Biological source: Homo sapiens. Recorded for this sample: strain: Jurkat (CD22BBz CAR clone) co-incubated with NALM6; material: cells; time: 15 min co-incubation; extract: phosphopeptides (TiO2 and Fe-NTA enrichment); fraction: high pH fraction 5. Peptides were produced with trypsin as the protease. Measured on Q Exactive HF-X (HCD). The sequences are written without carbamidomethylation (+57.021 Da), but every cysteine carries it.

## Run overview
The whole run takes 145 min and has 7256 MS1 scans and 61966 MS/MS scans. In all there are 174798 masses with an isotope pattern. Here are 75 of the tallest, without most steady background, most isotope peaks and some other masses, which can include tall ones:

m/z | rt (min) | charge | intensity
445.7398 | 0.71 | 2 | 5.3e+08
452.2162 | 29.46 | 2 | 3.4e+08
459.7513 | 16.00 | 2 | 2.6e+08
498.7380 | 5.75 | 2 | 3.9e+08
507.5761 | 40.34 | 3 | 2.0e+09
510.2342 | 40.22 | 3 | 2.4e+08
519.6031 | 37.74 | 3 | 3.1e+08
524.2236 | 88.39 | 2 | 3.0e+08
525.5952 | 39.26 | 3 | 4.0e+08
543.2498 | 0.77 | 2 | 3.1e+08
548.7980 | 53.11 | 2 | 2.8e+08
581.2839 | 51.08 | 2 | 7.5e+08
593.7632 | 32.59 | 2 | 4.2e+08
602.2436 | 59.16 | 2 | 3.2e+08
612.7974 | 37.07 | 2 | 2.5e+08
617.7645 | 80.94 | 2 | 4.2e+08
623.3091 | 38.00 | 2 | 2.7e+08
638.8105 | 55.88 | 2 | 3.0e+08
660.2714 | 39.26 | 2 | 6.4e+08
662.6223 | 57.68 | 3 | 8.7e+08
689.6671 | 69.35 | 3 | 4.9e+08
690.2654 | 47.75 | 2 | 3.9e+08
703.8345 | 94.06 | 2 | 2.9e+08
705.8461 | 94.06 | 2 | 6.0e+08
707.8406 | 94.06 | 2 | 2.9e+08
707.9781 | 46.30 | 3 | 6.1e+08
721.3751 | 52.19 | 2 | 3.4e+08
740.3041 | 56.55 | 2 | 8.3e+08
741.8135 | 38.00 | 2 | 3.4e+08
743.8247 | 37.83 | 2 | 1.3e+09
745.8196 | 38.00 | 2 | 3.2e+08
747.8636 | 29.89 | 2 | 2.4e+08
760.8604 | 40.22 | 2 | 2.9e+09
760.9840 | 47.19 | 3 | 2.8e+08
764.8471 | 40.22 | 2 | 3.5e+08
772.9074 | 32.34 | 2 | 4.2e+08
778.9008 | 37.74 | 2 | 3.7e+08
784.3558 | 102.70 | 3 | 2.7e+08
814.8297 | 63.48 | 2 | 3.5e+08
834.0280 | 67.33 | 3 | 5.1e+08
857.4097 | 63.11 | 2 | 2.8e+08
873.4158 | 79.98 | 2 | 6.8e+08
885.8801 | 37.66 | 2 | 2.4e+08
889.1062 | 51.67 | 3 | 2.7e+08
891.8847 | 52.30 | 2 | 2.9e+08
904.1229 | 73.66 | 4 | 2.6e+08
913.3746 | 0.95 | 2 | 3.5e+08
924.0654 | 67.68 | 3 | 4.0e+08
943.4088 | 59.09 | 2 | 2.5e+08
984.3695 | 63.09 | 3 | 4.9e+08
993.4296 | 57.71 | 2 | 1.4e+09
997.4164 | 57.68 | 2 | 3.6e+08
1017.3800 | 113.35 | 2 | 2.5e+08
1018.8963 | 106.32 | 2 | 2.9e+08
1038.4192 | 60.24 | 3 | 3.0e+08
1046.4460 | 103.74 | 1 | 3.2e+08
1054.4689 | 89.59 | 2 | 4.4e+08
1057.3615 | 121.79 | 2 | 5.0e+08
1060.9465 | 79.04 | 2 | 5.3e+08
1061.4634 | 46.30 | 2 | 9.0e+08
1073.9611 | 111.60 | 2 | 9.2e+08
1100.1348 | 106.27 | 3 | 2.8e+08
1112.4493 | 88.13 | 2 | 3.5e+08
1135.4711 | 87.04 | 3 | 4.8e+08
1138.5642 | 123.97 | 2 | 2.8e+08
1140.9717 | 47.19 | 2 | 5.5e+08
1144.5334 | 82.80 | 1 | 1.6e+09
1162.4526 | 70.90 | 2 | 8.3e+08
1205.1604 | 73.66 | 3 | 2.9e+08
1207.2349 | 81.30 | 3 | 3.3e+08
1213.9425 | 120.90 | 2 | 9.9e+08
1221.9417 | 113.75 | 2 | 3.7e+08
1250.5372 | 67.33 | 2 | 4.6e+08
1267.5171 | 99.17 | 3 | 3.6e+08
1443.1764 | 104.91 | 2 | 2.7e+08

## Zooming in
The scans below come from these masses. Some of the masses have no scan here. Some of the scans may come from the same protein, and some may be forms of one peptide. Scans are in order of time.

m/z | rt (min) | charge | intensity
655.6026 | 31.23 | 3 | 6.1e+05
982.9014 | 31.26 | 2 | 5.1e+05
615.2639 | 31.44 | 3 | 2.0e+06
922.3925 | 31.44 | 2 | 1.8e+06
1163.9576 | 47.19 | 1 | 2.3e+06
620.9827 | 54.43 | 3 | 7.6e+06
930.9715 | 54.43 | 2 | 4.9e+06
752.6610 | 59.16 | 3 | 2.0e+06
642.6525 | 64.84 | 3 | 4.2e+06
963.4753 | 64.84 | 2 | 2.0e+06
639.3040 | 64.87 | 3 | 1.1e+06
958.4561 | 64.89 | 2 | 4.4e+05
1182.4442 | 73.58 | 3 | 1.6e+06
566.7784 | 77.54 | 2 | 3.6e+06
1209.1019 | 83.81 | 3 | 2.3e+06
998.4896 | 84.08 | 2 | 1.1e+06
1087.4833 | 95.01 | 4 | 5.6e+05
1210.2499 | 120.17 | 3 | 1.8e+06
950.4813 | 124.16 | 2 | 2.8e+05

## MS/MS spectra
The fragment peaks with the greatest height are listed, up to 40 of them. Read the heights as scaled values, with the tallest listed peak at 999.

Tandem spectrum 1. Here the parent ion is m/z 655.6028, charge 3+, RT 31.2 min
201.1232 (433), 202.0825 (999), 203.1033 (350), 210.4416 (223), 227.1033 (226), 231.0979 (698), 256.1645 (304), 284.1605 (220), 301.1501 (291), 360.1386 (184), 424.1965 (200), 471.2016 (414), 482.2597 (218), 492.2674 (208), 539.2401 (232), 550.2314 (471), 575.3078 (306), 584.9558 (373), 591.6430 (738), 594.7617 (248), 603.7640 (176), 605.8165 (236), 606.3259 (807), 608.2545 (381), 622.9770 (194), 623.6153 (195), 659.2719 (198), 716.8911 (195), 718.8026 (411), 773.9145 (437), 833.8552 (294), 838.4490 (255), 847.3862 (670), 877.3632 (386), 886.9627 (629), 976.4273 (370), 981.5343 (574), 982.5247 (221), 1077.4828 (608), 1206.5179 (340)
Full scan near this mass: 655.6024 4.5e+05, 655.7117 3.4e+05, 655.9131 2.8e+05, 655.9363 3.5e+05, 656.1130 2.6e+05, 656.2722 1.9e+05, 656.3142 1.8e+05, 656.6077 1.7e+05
Peaks accounted for:
| m/z | ion |
|---|---|
| 847.3862 | y_7-H3PO4 |
| 1077.4828 | y_9-H3PO4 |
| 201.1232 | b_2 |
| 471.2016 | y_3 |
| 718.8026 | y_12-H3PO4^2+ |
| 877.3632 | y_15-H3PO4^2+ |
| 608.2545 | y_4 |
| 976.4273 | y_8-H3PO4 |
| 1206.5179 | y_10-H3PO4 |
| 833.8552 | y_14-H3PO4^2+ |
| 539.2401 | y_9-H3PO4^2+ |
| 284.1605 | b_3-H2O |
| 424.1965 | y_7-H3PO4^2+ |
| 360.1386 | internal ETE |
| 603.7640 | y_10-H3PO4^2+ |
Rank 1: ISTETEETEGS(+79.97)LHCCK(+4.03) (confidence 98%)
Source protein: Ubiquitin carboxyl-terminal hydrolase 15 (USP15, Q9Y4E8)

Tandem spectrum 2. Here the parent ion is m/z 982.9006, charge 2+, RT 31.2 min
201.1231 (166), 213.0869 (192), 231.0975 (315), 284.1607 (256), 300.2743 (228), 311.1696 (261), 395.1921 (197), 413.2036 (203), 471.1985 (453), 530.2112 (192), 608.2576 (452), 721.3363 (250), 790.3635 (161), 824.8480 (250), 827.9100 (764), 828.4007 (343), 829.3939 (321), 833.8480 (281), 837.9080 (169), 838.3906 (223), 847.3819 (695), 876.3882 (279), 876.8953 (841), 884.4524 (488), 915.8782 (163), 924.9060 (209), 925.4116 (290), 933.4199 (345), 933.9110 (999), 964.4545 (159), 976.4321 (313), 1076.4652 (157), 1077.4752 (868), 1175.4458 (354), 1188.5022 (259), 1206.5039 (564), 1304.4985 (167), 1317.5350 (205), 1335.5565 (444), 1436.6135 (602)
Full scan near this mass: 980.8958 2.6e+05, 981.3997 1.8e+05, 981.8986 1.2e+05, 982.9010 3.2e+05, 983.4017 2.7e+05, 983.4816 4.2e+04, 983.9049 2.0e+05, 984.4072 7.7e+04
Same neutral mass as scan 1, in a different charge state and at about the same time. Shared peaks include scan 1's b_2, y_3 and y_4.
Peaks accounted for:
| m/z | ion |
|---|---|
| 933.9110 | prec-H3PO4^2+ |
| 1077.4752 | b_10 |
| 847.3819 | y_7-H3PO4 |
| 1436.6135 | y_12-H3PO4 |
| 1206.5039 | y_10-H3PO4 |
| 471.1985 | y_3 |
| 608.2576 | y_4 |
| 1335.5565 | y_11-H3PO4 |
| 1175.4458 | y_9 |
| 231.0975 | internal TE |
| 976.4321 | y_8-H3PO4 |
| 833.8480 | y_14-H3PO4^2+ |
| 311.1696 | y_2 |
| 284.1607 | b_3-H2O |
| 721.3363 | y_5 |
| 413.2036 | b_4-H2O |
| 213.0869 | internal TE-H2O |
| 1304.4985 | y_10 |
| 201.1231 | b_2 |
| 790.3635 | y_6-H3PO4 |
Rank 1: ISTETEETEGS(+79.97)LHCCK(+4.03) (confidence 98%)
Source protein: Ubiquitin carboxyl-terminal hydrolase 15 (USP15, Q9Y4E8)

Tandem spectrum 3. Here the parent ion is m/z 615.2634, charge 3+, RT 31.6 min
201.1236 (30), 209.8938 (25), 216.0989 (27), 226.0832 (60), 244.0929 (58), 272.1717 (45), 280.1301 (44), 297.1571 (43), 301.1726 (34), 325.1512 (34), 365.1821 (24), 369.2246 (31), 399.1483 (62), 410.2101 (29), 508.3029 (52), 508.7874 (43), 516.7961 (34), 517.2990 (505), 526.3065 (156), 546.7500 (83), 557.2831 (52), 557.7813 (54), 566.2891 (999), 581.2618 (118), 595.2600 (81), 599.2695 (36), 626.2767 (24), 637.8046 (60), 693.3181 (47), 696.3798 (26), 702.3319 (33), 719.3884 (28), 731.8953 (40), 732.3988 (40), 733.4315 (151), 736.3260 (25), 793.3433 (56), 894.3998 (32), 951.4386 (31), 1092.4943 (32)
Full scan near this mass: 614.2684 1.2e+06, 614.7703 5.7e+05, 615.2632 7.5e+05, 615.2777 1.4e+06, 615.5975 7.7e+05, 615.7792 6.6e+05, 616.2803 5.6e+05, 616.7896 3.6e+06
Peaks accounted for:
| m/z | ion |
|---|---|
| 581.2618 | y_5-H2O |
| 546.7500 | y_10^2+ |
| 226.0832 | b_2-H2O |
| 637.8046 | y_12-H3PO4^2+ |
| 244.0929 | b_2 |
| 793.3433 | y_7 |
| 599.2695 | y_5 |
| 325.1512 | b_3-H2O |
| 702.3319 | y_13-H3PO4^2+ |
| 894.3998 | y_8 |
| 1092.4943 | y_10 |
| 216.0989 | a_2 |
| 736.3260 | y_6 |
Rank 1: ENVELS(+79.97)PTTGHCNSGR(+6.02) (confidence 99%)
Source protein: Neurofibromin (NF1, P21359)

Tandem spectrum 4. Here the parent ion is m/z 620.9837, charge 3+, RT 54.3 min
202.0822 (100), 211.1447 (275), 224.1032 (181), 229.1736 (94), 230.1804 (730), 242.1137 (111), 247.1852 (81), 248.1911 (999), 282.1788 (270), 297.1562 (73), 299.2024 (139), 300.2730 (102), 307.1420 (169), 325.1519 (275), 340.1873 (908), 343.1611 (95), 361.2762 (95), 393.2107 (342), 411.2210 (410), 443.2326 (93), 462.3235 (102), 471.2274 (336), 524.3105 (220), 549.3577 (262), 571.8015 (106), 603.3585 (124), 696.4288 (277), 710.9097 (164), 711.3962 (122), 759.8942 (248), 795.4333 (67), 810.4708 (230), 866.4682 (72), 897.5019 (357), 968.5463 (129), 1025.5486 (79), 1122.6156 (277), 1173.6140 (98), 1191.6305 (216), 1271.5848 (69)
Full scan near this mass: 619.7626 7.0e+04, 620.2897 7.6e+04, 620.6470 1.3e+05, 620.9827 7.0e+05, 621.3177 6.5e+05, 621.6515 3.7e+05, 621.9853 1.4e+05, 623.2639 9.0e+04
Peaks accounted for:
| m/z | ion |
|---|---|
| 248.1911 | y_2 |
| 230.1804 | y_2-H2O |
| 897.5019 | y_8 |
| 696.4288 | y_6 |
| 1122.6156 | y_11 |
| 211.1447 | internal LP |
| 325.1519 | b_4-H2O |
| 549.3577 | y_5 |
| 759.8942 | y_14^2+ |
| 810.4708 | y_7 |
| 1191.6305 | y_12-H3PO4 |
| 224.1032 | b_3-H2O |
| 710.9097 | y_14-H3PO4^2+ |
| 968.5463 | y_9 |
| 242.1137 | b_3 |
| 462.3235 | y_4 |
| 202.0822 | internal SN |
| 361.2762 | y_3 |
| 343.1611 | b_4 |
| 1025.5486 | y_10 |
| 866.4682 | b_10-H3PO4 |
| 1271.5848 | y_12-H2O |
| 795.4333 | b_9-H3PO4 |
Rank 1: GPSTPK(+4.03)S(+79.97)PGASNFSTLPK(+4.03) (confidence 99%)
Source protein: Ubiquitin carboxyl-terminal hydrolase 15 (USP15, Q9Y4E8)

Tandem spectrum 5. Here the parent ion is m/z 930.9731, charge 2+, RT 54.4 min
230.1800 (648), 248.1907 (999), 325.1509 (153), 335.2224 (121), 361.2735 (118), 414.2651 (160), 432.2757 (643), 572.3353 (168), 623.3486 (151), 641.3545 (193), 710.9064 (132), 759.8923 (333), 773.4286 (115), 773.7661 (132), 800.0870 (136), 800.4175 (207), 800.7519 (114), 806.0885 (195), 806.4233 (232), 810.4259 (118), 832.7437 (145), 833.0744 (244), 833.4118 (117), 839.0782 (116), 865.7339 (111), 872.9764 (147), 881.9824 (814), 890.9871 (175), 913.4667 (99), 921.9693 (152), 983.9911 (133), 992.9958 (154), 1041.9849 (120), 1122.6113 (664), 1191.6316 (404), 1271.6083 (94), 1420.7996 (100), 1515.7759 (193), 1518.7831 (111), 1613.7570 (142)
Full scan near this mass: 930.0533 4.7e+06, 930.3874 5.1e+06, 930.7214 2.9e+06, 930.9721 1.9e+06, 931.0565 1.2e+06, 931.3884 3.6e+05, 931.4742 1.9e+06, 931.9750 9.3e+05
The same neutral mass as scan 4, in a different charge state and at about the same time. Recurring here: that scan's y_2, y_3, y_11 and y_14^2+.
Peaks accounted for:
| m/z | ion |
|---|---|
| 248.1907 | y_2 |
| 881.9824 | prec-H3PO4^2+ |
| 1122.6113 | y_11 |
| 230.1800 | y_2-H2O |
| 1191.6316 | y_12-H3PO4 |
| 759.8923 | y_14^2+ |
| 1515.7759 | b_16-H3PO4 |
| 641.3545 | b_7-H3PO4 |
| 572.3353 | b_6 |
| 325.1509 | b_4-H2O |
| 921.9693 | prec-H2O^2+ |
| 1613.7570 | b_16 |
| 710.9064 | y_14-H3PO4^2+ |
| 361.2735 | y_3 |
| 810.4259 | y_15^2+ |
| 1518.7831 | y_14 |
| 1420.7996 | y_14-H3PO4 |
| 1271.6083 | y_12-H2O |
Rank 1: GPSTPK(+4.03)S(+79.97)PGASNFSTLPK(+4.03) (confidence 90%)
Source protein: Ubiquitin carboxyl-terminal hydrolase 15 (USP15, Q9Y4E8)

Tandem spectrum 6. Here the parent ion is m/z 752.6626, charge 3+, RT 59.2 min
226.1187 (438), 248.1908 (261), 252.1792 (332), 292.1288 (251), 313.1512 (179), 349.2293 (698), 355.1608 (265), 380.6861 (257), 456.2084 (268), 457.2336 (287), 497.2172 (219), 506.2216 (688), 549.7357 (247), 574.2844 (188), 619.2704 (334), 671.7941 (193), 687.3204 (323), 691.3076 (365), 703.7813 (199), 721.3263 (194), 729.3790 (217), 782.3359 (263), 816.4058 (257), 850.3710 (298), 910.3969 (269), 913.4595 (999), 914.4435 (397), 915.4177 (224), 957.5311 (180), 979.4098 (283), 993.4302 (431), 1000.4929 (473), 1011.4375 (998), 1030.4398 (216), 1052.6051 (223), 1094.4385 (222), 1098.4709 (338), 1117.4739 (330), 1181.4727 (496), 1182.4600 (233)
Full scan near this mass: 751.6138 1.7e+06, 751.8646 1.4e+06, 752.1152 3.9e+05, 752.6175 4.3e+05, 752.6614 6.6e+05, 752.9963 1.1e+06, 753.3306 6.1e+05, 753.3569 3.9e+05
Peaks accounted for:
| m/z | ion |
|---|---|
| 913.4595 | y_9-H3PO4 |
| 1011.4375 | b_8 |
| 349.2293 | y_3 |
| 506.2216 | y_9^2+ |
| 1000.4929 | y_10-H3PO4 |
| 993.4302 | b_8-H2O |
| 1098.4709 | y_10 |
| 619.2704 | b_5 |
| 252.1792 | y_2 |
| 457.2336 | y_9-H3PO4^2+ |
| 910.3969 | b_7 |
| 456.2084 | b_4 |
| 355.1608 | internal PEQ |
| 782.3359 | b_6 |
| 816.4058 | y_8-H3PO4 |
| 292.1288 | internal QY |
| 549.7357 | y_10^2+ |
| 497.2172 | y_9-H2O^2+ |
| 729.3790 | y_7-H3PO4 |
| 574.2844 | y_11-H3PO4^2+ |
Rank 1: TPEQYYQTFSPSSSHS(+79.97)PAR(+6.02) (confidence 60%); or TPEQYYQTFSPSSS(+79.97)HSPAR(+6.02) (confidence 20%); or TPEQYYQTFSPSS(+79.97)SHSPAR(+6.02) (confidence 15%)
Localization is not certain.
Source protein: Retinoic acid-induced protein 1 (RAI1, Q7Z5J4)

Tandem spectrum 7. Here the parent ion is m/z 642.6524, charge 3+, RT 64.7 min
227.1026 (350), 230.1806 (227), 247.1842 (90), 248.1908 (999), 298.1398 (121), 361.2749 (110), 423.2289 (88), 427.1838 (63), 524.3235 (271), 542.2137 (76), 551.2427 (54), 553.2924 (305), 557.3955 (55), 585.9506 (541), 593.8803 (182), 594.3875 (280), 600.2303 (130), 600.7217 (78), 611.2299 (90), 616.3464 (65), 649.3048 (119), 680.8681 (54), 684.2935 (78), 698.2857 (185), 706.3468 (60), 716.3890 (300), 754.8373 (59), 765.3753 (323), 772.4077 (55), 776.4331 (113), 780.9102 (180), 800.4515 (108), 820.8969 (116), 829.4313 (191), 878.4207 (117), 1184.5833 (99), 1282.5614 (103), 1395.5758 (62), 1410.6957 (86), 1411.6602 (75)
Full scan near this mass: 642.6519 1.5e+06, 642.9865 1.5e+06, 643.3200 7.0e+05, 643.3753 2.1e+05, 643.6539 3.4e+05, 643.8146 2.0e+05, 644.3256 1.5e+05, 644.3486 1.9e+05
Peaks accounted for:
| m/z | ion |
|---|---|
| 248.1908 | y_2 |
| 585.9506 | y_15^3+ |
| 227.1026 | internal PE |
| 765.3753 | y_13^2+ |
| 716.3890 | y_13-H3PO4^2+ |
| 524.3235 | y_9^2+ |
| 230.1806 | y_2-H2O |
| 829.4313 | y_15-H3PO4^2+ |
| 780.9102 | y_14-H3PO4^2+ |
| 298.1398 | internal PEA |
| 878.4207 | y_15^2+ |
| 820.8969 | y_14-H2O^2+ |
| 361.2749 | y_3 |
| 542.2137 | internal PEAED |
| 616.3464 | y_11-H3PO4^2+ |
| 427.1838 | internal PEAE |
| 557.3955 | y_5 |
| 680.8681 | y_12-H3PO4^2+ |
Rank 1: GLPEAEDS(+79.97)PCR(+6.02)APVLPK(+4.03) (confidence 99%)
Source protein: Retinoic acid-induced protein 1 (RAI1, Q7Z5J4)

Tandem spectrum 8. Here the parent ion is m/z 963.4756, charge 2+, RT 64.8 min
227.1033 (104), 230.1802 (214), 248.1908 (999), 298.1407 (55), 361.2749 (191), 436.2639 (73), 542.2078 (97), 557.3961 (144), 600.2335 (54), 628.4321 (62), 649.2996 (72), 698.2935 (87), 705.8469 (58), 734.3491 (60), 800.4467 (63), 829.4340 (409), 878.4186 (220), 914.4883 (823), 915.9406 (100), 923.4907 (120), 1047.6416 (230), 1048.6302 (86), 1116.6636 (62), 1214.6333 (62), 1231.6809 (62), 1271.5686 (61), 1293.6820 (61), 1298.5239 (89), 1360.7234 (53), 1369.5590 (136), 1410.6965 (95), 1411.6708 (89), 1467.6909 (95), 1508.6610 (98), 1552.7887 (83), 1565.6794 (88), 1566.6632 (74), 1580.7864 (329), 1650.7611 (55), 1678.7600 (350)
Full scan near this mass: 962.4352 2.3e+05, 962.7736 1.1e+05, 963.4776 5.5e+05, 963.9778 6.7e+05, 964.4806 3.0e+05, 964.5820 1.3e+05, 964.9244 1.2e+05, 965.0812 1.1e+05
Same neutral mass as scan 7, in a different charge state and at about the same time. The peaks in common include that scan's y_2, y_3, y_5 and y_15^2+.
Peaks accounted for:
| m/z | ion |
|---|---|
| 248.1908 | y_2 |
| 914.4883 | prec-H3PO4^2+ |
| 829.4340 | y_15-H3PO4^2+ |
| 1678.7600 | b_15 |
| 1580.7864 | b_15-H3PO4 |
| 1047.6416 | y_9 |
| 878.4186 | y_15^2+ |
| 230.1802 | y_2-H2O |
| 361.2749 | y_3 |
| 557.3961 | y_5 |
| 1369.5590 | b_12 |
| 227.1033 | internal PE |
| 542.2078 | internal PEAED |
| 1467.6909 | b_14-H3PO4 |
| 1298.5239 | b_11 |
| 1565.6794 | b_14 |
| 628.4321 | y_6 |
| 1214.6333 | y_10 |
| 1116.6636 | y_10-H3PO4 |
| 1231.6809 | y_11-H3PO4 |
| 1271.5686 | b_12-H3PO4 |
| 734.3491 | b_14-H3PO4^2+ |
| 298.1407 | internal PEA |
| 1650.7611 | a_15 |
| 1360.7234 | y_12-H3PO4 |
Rank 1: GLPEAEDS(+79.97)PCR(+6.02)APVLPK(+4.03) (confidence 99%)
Source protein: Retinoic acid-induced protein 1 (RAI1, Q7Z5J4)

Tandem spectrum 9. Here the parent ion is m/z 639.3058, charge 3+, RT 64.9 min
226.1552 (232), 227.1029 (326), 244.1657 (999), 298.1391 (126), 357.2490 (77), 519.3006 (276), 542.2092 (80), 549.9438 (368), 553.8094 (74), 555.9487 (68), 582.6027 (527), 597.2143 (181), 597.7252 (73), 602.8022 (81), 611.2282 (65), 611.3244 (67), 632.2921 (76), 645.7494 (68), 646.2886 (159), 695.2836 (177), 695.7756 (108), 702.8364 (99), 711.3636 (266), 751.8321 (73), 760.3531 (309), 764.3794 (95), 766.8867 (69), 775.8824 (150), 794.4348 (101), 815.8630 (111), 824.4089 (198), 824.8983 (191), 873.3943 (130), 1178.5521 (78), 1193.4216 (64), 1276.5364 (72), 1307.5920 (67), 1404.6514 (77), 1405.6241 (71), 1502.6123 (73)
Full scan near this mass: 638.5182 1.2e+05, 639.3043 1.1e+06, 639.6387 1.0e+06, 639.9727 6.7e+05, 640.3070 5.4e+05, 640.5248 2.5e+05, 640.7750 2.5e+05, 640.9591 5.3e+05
Compared with scan 7, the neutral mass is about 10.04 Da lighter. Shifted by that mass, divided by the ion's charge: scan 7's y_9^2+ to 519.3006, y_13^2+ to 760.3531, y_15^2+ to 873.3943, y_15^3+ to 582.6027.
Peaks accounted for:
| m/z | ion |
|---|---|
| 244.1657 | y_2 |
| 582.6027 | y_15^3+ |
| 227.1029 | internal PE |
| 760.3531 | y_13^2+ |
| 519.3006 | y_9^2+ |
| 711.3636 | y_13-H3PO4^2+ |
| 226.1552 | y_2-H2O |
| 824.4089 | y_15-H3PO4^2+ |
| 775.8824 | y_14-H3PO4^2+ |
| 873.3943 | y_15^2+ |
| 298.1391 | internal PEA |
| 815.8630 | y_14-H2O^2+ |
| 602.8022 | y_10^2+ |
| 542.2092 | internal PEAED |
| 357.2490 | y_3 |
| 553.8094 | y_10-H3PO4^2+ |
| 751.8321 | y_13-NH3^2+ |
| 611.3244 | y_11-H3PO4^2+ |
Rank 1: GLPEAEDS(+79.97)PCRAPVLPK (confidence 99%)
Source protein: Retinoic acid-induced protein 1 (RAI1, Q7Z5J4)

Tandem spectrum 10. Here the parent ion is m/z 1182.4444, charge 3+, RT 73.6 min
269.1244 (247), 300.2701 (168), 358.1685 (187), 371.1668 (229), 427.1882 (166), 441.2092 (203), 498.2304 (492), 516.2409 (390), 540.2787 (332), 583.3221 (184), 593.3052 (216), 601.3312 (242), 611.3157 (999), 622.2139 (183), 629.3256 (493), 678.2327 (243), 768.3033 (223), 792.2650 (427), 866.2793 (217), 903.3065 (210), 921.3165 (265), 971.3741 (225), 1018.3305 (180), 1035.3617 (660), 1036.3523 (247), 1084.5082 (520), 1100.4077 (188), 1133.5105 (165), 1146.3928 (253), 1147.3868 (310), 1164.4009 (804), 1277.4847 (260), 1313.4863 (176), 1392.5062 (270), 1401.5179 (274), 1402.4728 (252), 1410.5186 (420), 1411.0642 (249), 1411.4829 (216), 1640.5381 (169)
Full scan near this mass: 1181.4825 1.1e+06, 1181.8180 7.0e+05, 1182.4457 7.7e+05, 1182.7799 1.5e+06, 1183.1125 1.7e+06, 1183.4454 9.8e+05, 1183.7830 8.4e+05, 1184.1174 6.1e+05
Peaks accounted for:
| m/z | ion |
|---|---|
| 611.3157 | b_8-H2O |
| 1164.4009 | y_9 |
| 1035.3617 | y_8 |
| 629.3256 | b_8 |
| 498.2304 | b_7-H2O |
| 792.2650 | y_6 |
| 516.2409 | b_7 |
| 1147.3868 | y_9-NH3 |
| 1392.5062 | y_11 |
| 921.3165 | y_7 |
| 1277.4847 | y_10 |
| 1146.3928 | y_9-H2O |
| 269.1244 | b_4-H2O |
| 678.2327 | y_5 |
| 601.3312 | a_8 |
| 371.1668 | y_3 |
| 903.3065 | y_7-H2O |
| 441.2092 | b_6-H2O |
| 1100.4077 | y_9-CH4SO |
| 358.1685 | b_5 |
| 622.2139 | internal PLES(+79.97)D |
| 1018.3305 | y_8-NH3 |
Rank 1: GASAATGIPLES(+79.97)DEDSNDNDNDIENENCM(+15.99)HTN (confidence 50%); or GASAATGIPLESDEDS(+79.97)NDNDNDIENENCM(+15.99)HTN (confidence 40%)
Localization is not certain.
Source protein: Ubiquitin carboxyl-terminal hydrolase 15 (USP15, Q9Y4E8)

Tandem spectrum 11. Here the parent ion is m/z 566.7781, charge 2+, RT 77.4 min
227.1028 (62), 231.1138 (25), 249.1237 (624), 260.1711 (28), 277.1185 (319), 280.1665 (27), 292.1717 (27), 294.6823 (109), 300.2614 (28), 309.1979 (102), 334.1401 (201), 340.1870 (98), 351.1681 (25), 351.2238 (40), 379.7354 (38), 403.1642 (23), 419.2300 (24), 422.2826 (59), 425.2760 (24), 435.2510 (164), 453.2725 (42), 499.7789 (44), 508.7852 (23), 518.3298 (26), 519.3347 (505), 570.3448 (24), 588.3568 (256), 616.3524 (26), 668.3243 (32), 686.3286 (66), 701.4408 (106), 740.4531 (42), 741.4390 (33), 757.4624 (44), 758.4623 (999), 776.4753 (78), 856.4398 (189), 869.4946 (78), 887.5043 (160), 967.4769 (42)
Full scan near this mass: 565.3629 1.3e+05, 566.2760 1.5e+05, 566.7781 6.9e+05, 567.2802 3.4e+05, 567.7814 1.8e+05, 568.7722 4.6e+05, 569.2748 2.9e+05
Peaks accounted for:
| m/z | ion |
|---|---|
| 758.4623 | y_7-H3PO4 |
| 249.1237 | a_2 |
| 519.3347 | y_4 |
| 277.1185 | b_2 |
| 588.3568 | y_5-H3PO4 |
| 334.1401 | b_3 |
| 856.4398 | y_7 |
| 887.5043 | y_8-H3PO4 |
| 294.6823 | y_5-H3PO4^2+ |
| 701.4408 | y_6-H3PO4 |
| 309.1979 | y_2 |
| 686.3286 | y_5 |
| 422.2826 | y_3 |
| 967.4769 | y_8-H2O |
| 351.2238 | y_6-H3PO4^2+ |
| 379.7354 | y_7-H3PO4^2+ |
| 668.3243 | y_5-H2O |
| 260.1711 | y_4^2+ |
| 292.1717 | y_2-NH3 |
Rank 1: FEGLS(+79.97)PLQR(+6.02) (confidence 99%)
Source protein: BolA-like protein 1 (BOLA1, Q9Y3E2)

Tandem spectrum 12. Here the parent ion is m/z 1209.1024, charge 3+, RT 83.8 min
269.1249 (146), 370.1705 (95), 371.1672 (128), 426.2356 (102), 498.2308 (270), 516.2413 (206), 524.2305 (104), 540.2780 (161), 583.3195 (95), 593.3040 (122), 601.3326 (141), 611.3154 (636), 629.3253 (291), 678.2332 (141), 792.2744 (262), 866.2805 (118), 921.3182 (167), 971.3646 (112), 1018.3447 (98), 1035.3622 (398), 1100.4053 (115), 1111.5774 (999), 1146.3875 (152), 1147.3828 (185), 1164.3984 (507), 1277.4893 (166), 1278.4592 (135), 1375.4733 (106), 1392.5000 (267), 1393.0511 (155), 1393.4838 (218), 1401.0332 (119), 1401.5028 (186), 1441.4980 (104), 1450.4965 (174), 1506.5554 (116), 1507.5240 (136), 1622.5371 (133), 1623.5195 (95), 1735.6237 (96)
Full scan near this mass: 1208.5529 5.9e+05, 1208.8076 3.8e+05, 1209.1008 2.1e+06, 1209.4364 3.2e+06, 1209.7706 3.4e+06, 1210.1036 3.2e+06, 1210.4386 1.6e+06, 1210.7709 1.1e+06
Peaks accounted for:
| m/z | ion |
|---|---|
| 611.3154 | b_8-H2O |
| 1164.3984 | y_9 |
| 1035.3622 | y_8 |
| 629.3253 | b_8 |
| 498.2308 | b_7-H2O |
| 792.2744 | y_6 |
| 516.2413 | b_7 |
| 1147.3828 | y_9-NH3 |
| 921.3182 | y_7 |
| 1277.4893 | y_10 |
| 1146.3875 | y_9-H2O |
| 269.1249 | b_4-H2O |
| 601.3326 | a_8 |
| 678.2332 | y_5 |
| 371.1672 | y_3 |
| 1506.5554 | y_12 |
| 1100.4053 | y_9-CH4SO |
| 971.3646 | y_8-CH4SO |
| 1735.6237 | y_14 |
Rank 1: GASAATGIPLES(+79.97)DEDS(+79.97)NDNDNDIENENCM(+15.99)HTN (confidence 90%)
Source protein: Ubiquitin carboxyl-terminal hydrolase 15 (USP15, Q9Y4E8)

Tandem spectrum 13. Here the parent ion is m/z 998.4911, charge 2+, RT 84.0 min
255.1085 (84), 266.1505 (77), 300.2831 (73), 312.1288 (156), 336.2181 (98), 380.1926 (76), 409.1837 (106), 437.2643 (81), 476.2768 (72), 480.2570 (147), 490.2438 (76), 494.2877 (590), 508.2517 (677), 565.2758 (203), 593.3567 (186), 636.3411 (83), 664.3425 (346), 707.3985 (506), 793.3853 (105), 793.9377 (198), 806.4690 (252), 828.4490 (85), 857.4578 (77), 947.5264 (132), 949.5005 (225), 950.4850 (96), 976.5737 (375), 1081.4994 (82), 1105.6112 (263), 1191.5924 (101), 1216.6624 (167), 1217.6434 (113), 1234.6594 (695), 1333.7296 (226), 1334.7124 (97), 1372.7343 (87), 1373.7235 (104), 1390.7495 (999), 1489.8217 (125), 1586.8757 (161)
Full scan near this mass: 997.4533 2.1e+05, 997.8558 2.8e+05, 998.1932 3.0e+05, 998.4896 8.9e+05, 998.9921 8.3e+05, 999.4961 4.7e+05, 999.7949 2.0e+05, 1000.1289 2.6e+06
Peaks accounted for:
| m/z | ion |
|---|---|
| 1390.7495 | y_14 |
| 1234.6594 | y_12 |
| 508.2517 | b_7-H3PO4 |
| 494.2877 | y_5 |
| 707.3985 | y_7 |
| 976.5737 | y_10 |
| 664.3425 | b_9-H3PO4 |
| 1105.6112 | y_11 |
| 806.4690 | y_8 |
| 1333.7296 | y_13 |
| 949.5005 | prec-H3PO4^2+ |
| 565.2758 | b_8-H3PO4 |
| 793.9377 | y_16^2+ |
| 593.3567 | y_6 |
| 1586.8757 | y_16 |
| 312.1288 | b_5-H3PO4 |
| 1489.8217 | y_15 |
| 1217.6434 | y_12-NH3 |
| 409.1837 | b_6-H3PO4 |
| 793.3853 | b_10-H3PO4 |
| 1373.7235 | y_14-NH3 |
| 1191.5924 | b_14-H3PO4 |
| 336.2181 | y_3 |
| 1372.7343 | y_14-H2O |
| 828.4490 | y_17-H3PO4^2+ |
| 437.2643 | y_4 |
| 476.2768 | y_5-H2O |
Rank 1: GAGGS(+79.97)PVGVEEGLVNVGTGQK(+4.03) (confidence 99%)
Source protein: Retinoic acid-induced protein 1 (RAI1, Q7Z5J4)

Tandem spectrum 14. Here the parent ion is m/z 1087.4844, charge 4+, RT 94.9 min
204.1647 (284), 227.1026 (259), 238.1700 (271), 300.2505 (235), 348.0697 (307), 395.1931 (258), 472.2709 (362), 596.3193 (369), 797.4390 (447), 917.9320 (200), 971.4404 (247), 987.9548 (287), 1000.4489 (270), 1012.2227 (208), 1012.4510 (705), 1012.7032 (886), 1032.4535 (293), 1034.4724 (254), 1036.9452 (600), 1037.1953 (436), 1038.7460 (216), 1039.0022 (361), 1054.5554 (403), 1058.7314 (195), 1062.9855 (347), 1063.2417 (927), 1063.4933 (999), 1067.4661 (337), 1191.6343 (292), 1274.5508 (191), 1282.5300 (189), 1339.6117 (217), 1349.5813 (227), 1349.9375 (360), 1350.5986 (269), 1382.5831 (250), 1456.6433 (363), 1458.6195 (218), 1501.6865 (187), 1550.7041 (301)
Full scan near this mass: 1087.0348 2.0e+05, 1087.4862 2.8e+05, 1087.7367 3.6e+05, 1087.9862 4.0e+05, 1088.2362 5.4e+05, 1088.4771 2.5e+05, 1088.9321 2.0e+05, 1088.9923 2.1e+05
Peaks accounted for: -
Rank 1: unassigned

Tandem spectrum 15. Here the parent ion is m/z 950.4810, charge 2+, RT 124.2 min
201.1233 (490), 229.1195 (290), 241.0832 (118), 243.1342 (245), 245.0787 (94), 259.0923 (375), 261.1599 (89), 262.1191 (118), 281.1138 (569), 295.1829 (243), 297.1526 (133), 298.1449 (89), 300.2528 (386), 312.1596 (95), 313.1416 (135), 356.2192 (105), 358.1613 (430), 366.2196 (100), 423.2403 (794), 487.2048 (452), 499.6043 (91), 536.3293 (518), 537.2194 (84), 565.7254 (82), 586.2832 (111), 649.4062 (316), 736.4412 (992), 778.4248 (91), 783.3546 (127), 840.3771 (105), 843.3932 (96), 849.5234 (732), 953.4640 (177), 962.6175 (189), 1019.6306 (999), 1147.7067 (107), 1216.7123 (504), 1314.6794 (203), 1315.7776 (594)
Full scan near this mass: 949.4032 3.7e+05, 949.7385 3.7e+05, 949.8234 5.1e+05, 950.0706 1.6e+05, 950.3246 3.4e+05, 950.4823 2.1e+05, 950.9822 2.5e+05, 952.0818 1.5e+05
Peaks accounted for:
| m/z | ion |
|---|---|
| 1019.6306 | y_10 |
| 736.4412 | y_7 |
| 423.2403 | y_4 |
| 849.5234 | y_8 |
| 1315.7776 | y_13-H3PO4 |
| 536.3293 | y_5 |
| 1216.7123 | y_12-H3PO4 |
| 201.1233 | a_2 |
| 487.2048 | b_4 |
| 358.1613 | b_3 |
| 259.0923 | internal EE |
| 649.4062 | y_6 |
| 229.1195 | b_2 |
| 243.1342 | internal IE |
| 295.1829 | y_2 |
| 1314.6794 | y_12 |
| 962.6175 | y_9 |
| 953.4640 | b_9-H3PO4 |
| 783.3546 | b_7-H3PO4 |
| 241.0832 | internal EE-H2O |
| 586.2832 | b_5 |
| 1147.7067 | y_11 |
| 840.3771 | b_8-H3PO4 |
| 366.2196 | y_3 |
Rank 1: DIEEVS(+79.97)QGLLSLLGANR(+6.02) (confidence 99%)
Source protein: Kinetochore protein Spc24 (SPC24, Q8NBT2)

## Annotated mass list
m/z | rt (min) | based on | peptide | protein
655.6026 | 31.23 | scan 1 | ISTETEETEGS(+79.97)LHCCK(+4.03) | USP15
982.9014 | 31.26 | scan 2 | ISTETEETEGS(+79.97)LHCCK(+4.03) | USP15
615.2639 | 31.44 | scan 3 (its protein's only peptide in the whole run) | ENVELS(+79.97)PTTGHCNSGR(+6.02) | NF1 (rests on one peptide)
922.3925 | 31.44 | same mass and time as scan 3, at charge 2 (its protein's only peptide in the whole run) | ENVELS(+79.97)PTTGHCNSGR(+6.02) | NF1 (rests on one peptide)
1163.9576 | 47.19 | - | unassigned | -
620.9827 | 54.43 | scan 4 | GPSTPK(+4.03)S(+79.97)PGASNFSTLPK(+4.03) | USP15
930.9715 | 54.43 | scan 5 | GPSTPK(+4.03)S(+79.97)PGASNFSTLPK(+4.03) | USP15
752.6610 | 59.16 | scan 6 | TPEQYYQTFSPSSSHS(+79.97)PAR(+6.02) (site uncertain) | RAI1
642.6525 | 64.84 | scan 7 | GLPEAEDS(+79.97)PCR(+6.02)APVLPK(+4.03) | RAI1
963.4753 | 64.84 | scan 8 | GLPEAEDS(+79.97)PCR(+6.02)APVLPK(+4.03) | RAI1
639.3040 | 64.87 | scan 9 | GLPEAEDS(+79.97)PCRAPVLPK | RAI1
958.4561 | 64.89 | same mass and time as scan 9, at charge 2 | GLPEAEDS(+79.97)PCRAPVLPK | RAI1
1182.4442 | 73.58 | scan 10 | GASAATGIPLES(+79.97)DEDSNDNDNDIENENCM(+15.99)HTN (site uncertain) | USP15
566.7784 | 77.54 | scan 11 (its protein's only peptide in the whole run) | FEGLS(+79.97)PLQR(+6.02) | BOLA1 (rests on one peptide)
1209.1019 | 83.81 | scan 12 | GASAATGIPLES(+79.97)DEDS(+79.97)NDNDNDIENENCM(+15.99)HTN | USP15
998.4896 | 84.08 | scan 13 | GAGGS(+79.97)PVGVEEGLVNVGTGQK(+4.03) | RAI1
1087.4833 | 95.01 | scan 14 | unassigned | -
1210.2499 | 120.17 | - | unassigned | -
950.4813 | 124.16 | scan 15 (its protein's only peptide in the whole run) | DIEEVS(+79.97)QGLLSLLGANR(+6.02) | SPC24 (rests on one peptide)

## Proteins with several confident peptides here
- Scans 1, 2, 4, 5, 10 and 12: 3 peptides of Ubiquitin carboxyl-terminal hydrolase 15 (USP15, Q9Y4E8). These scans cover residues 223-240, 620-635 and 950-981 of its 981 residues.
- Scans 6, 7, 8, 9 and 13: 3 peptides of Retinoic acid-induced protein 1 (RAI1, Q7Z5J4). These scans cover residues 330-348, 1006-1022 and 1370-1390 of its 1906 residues.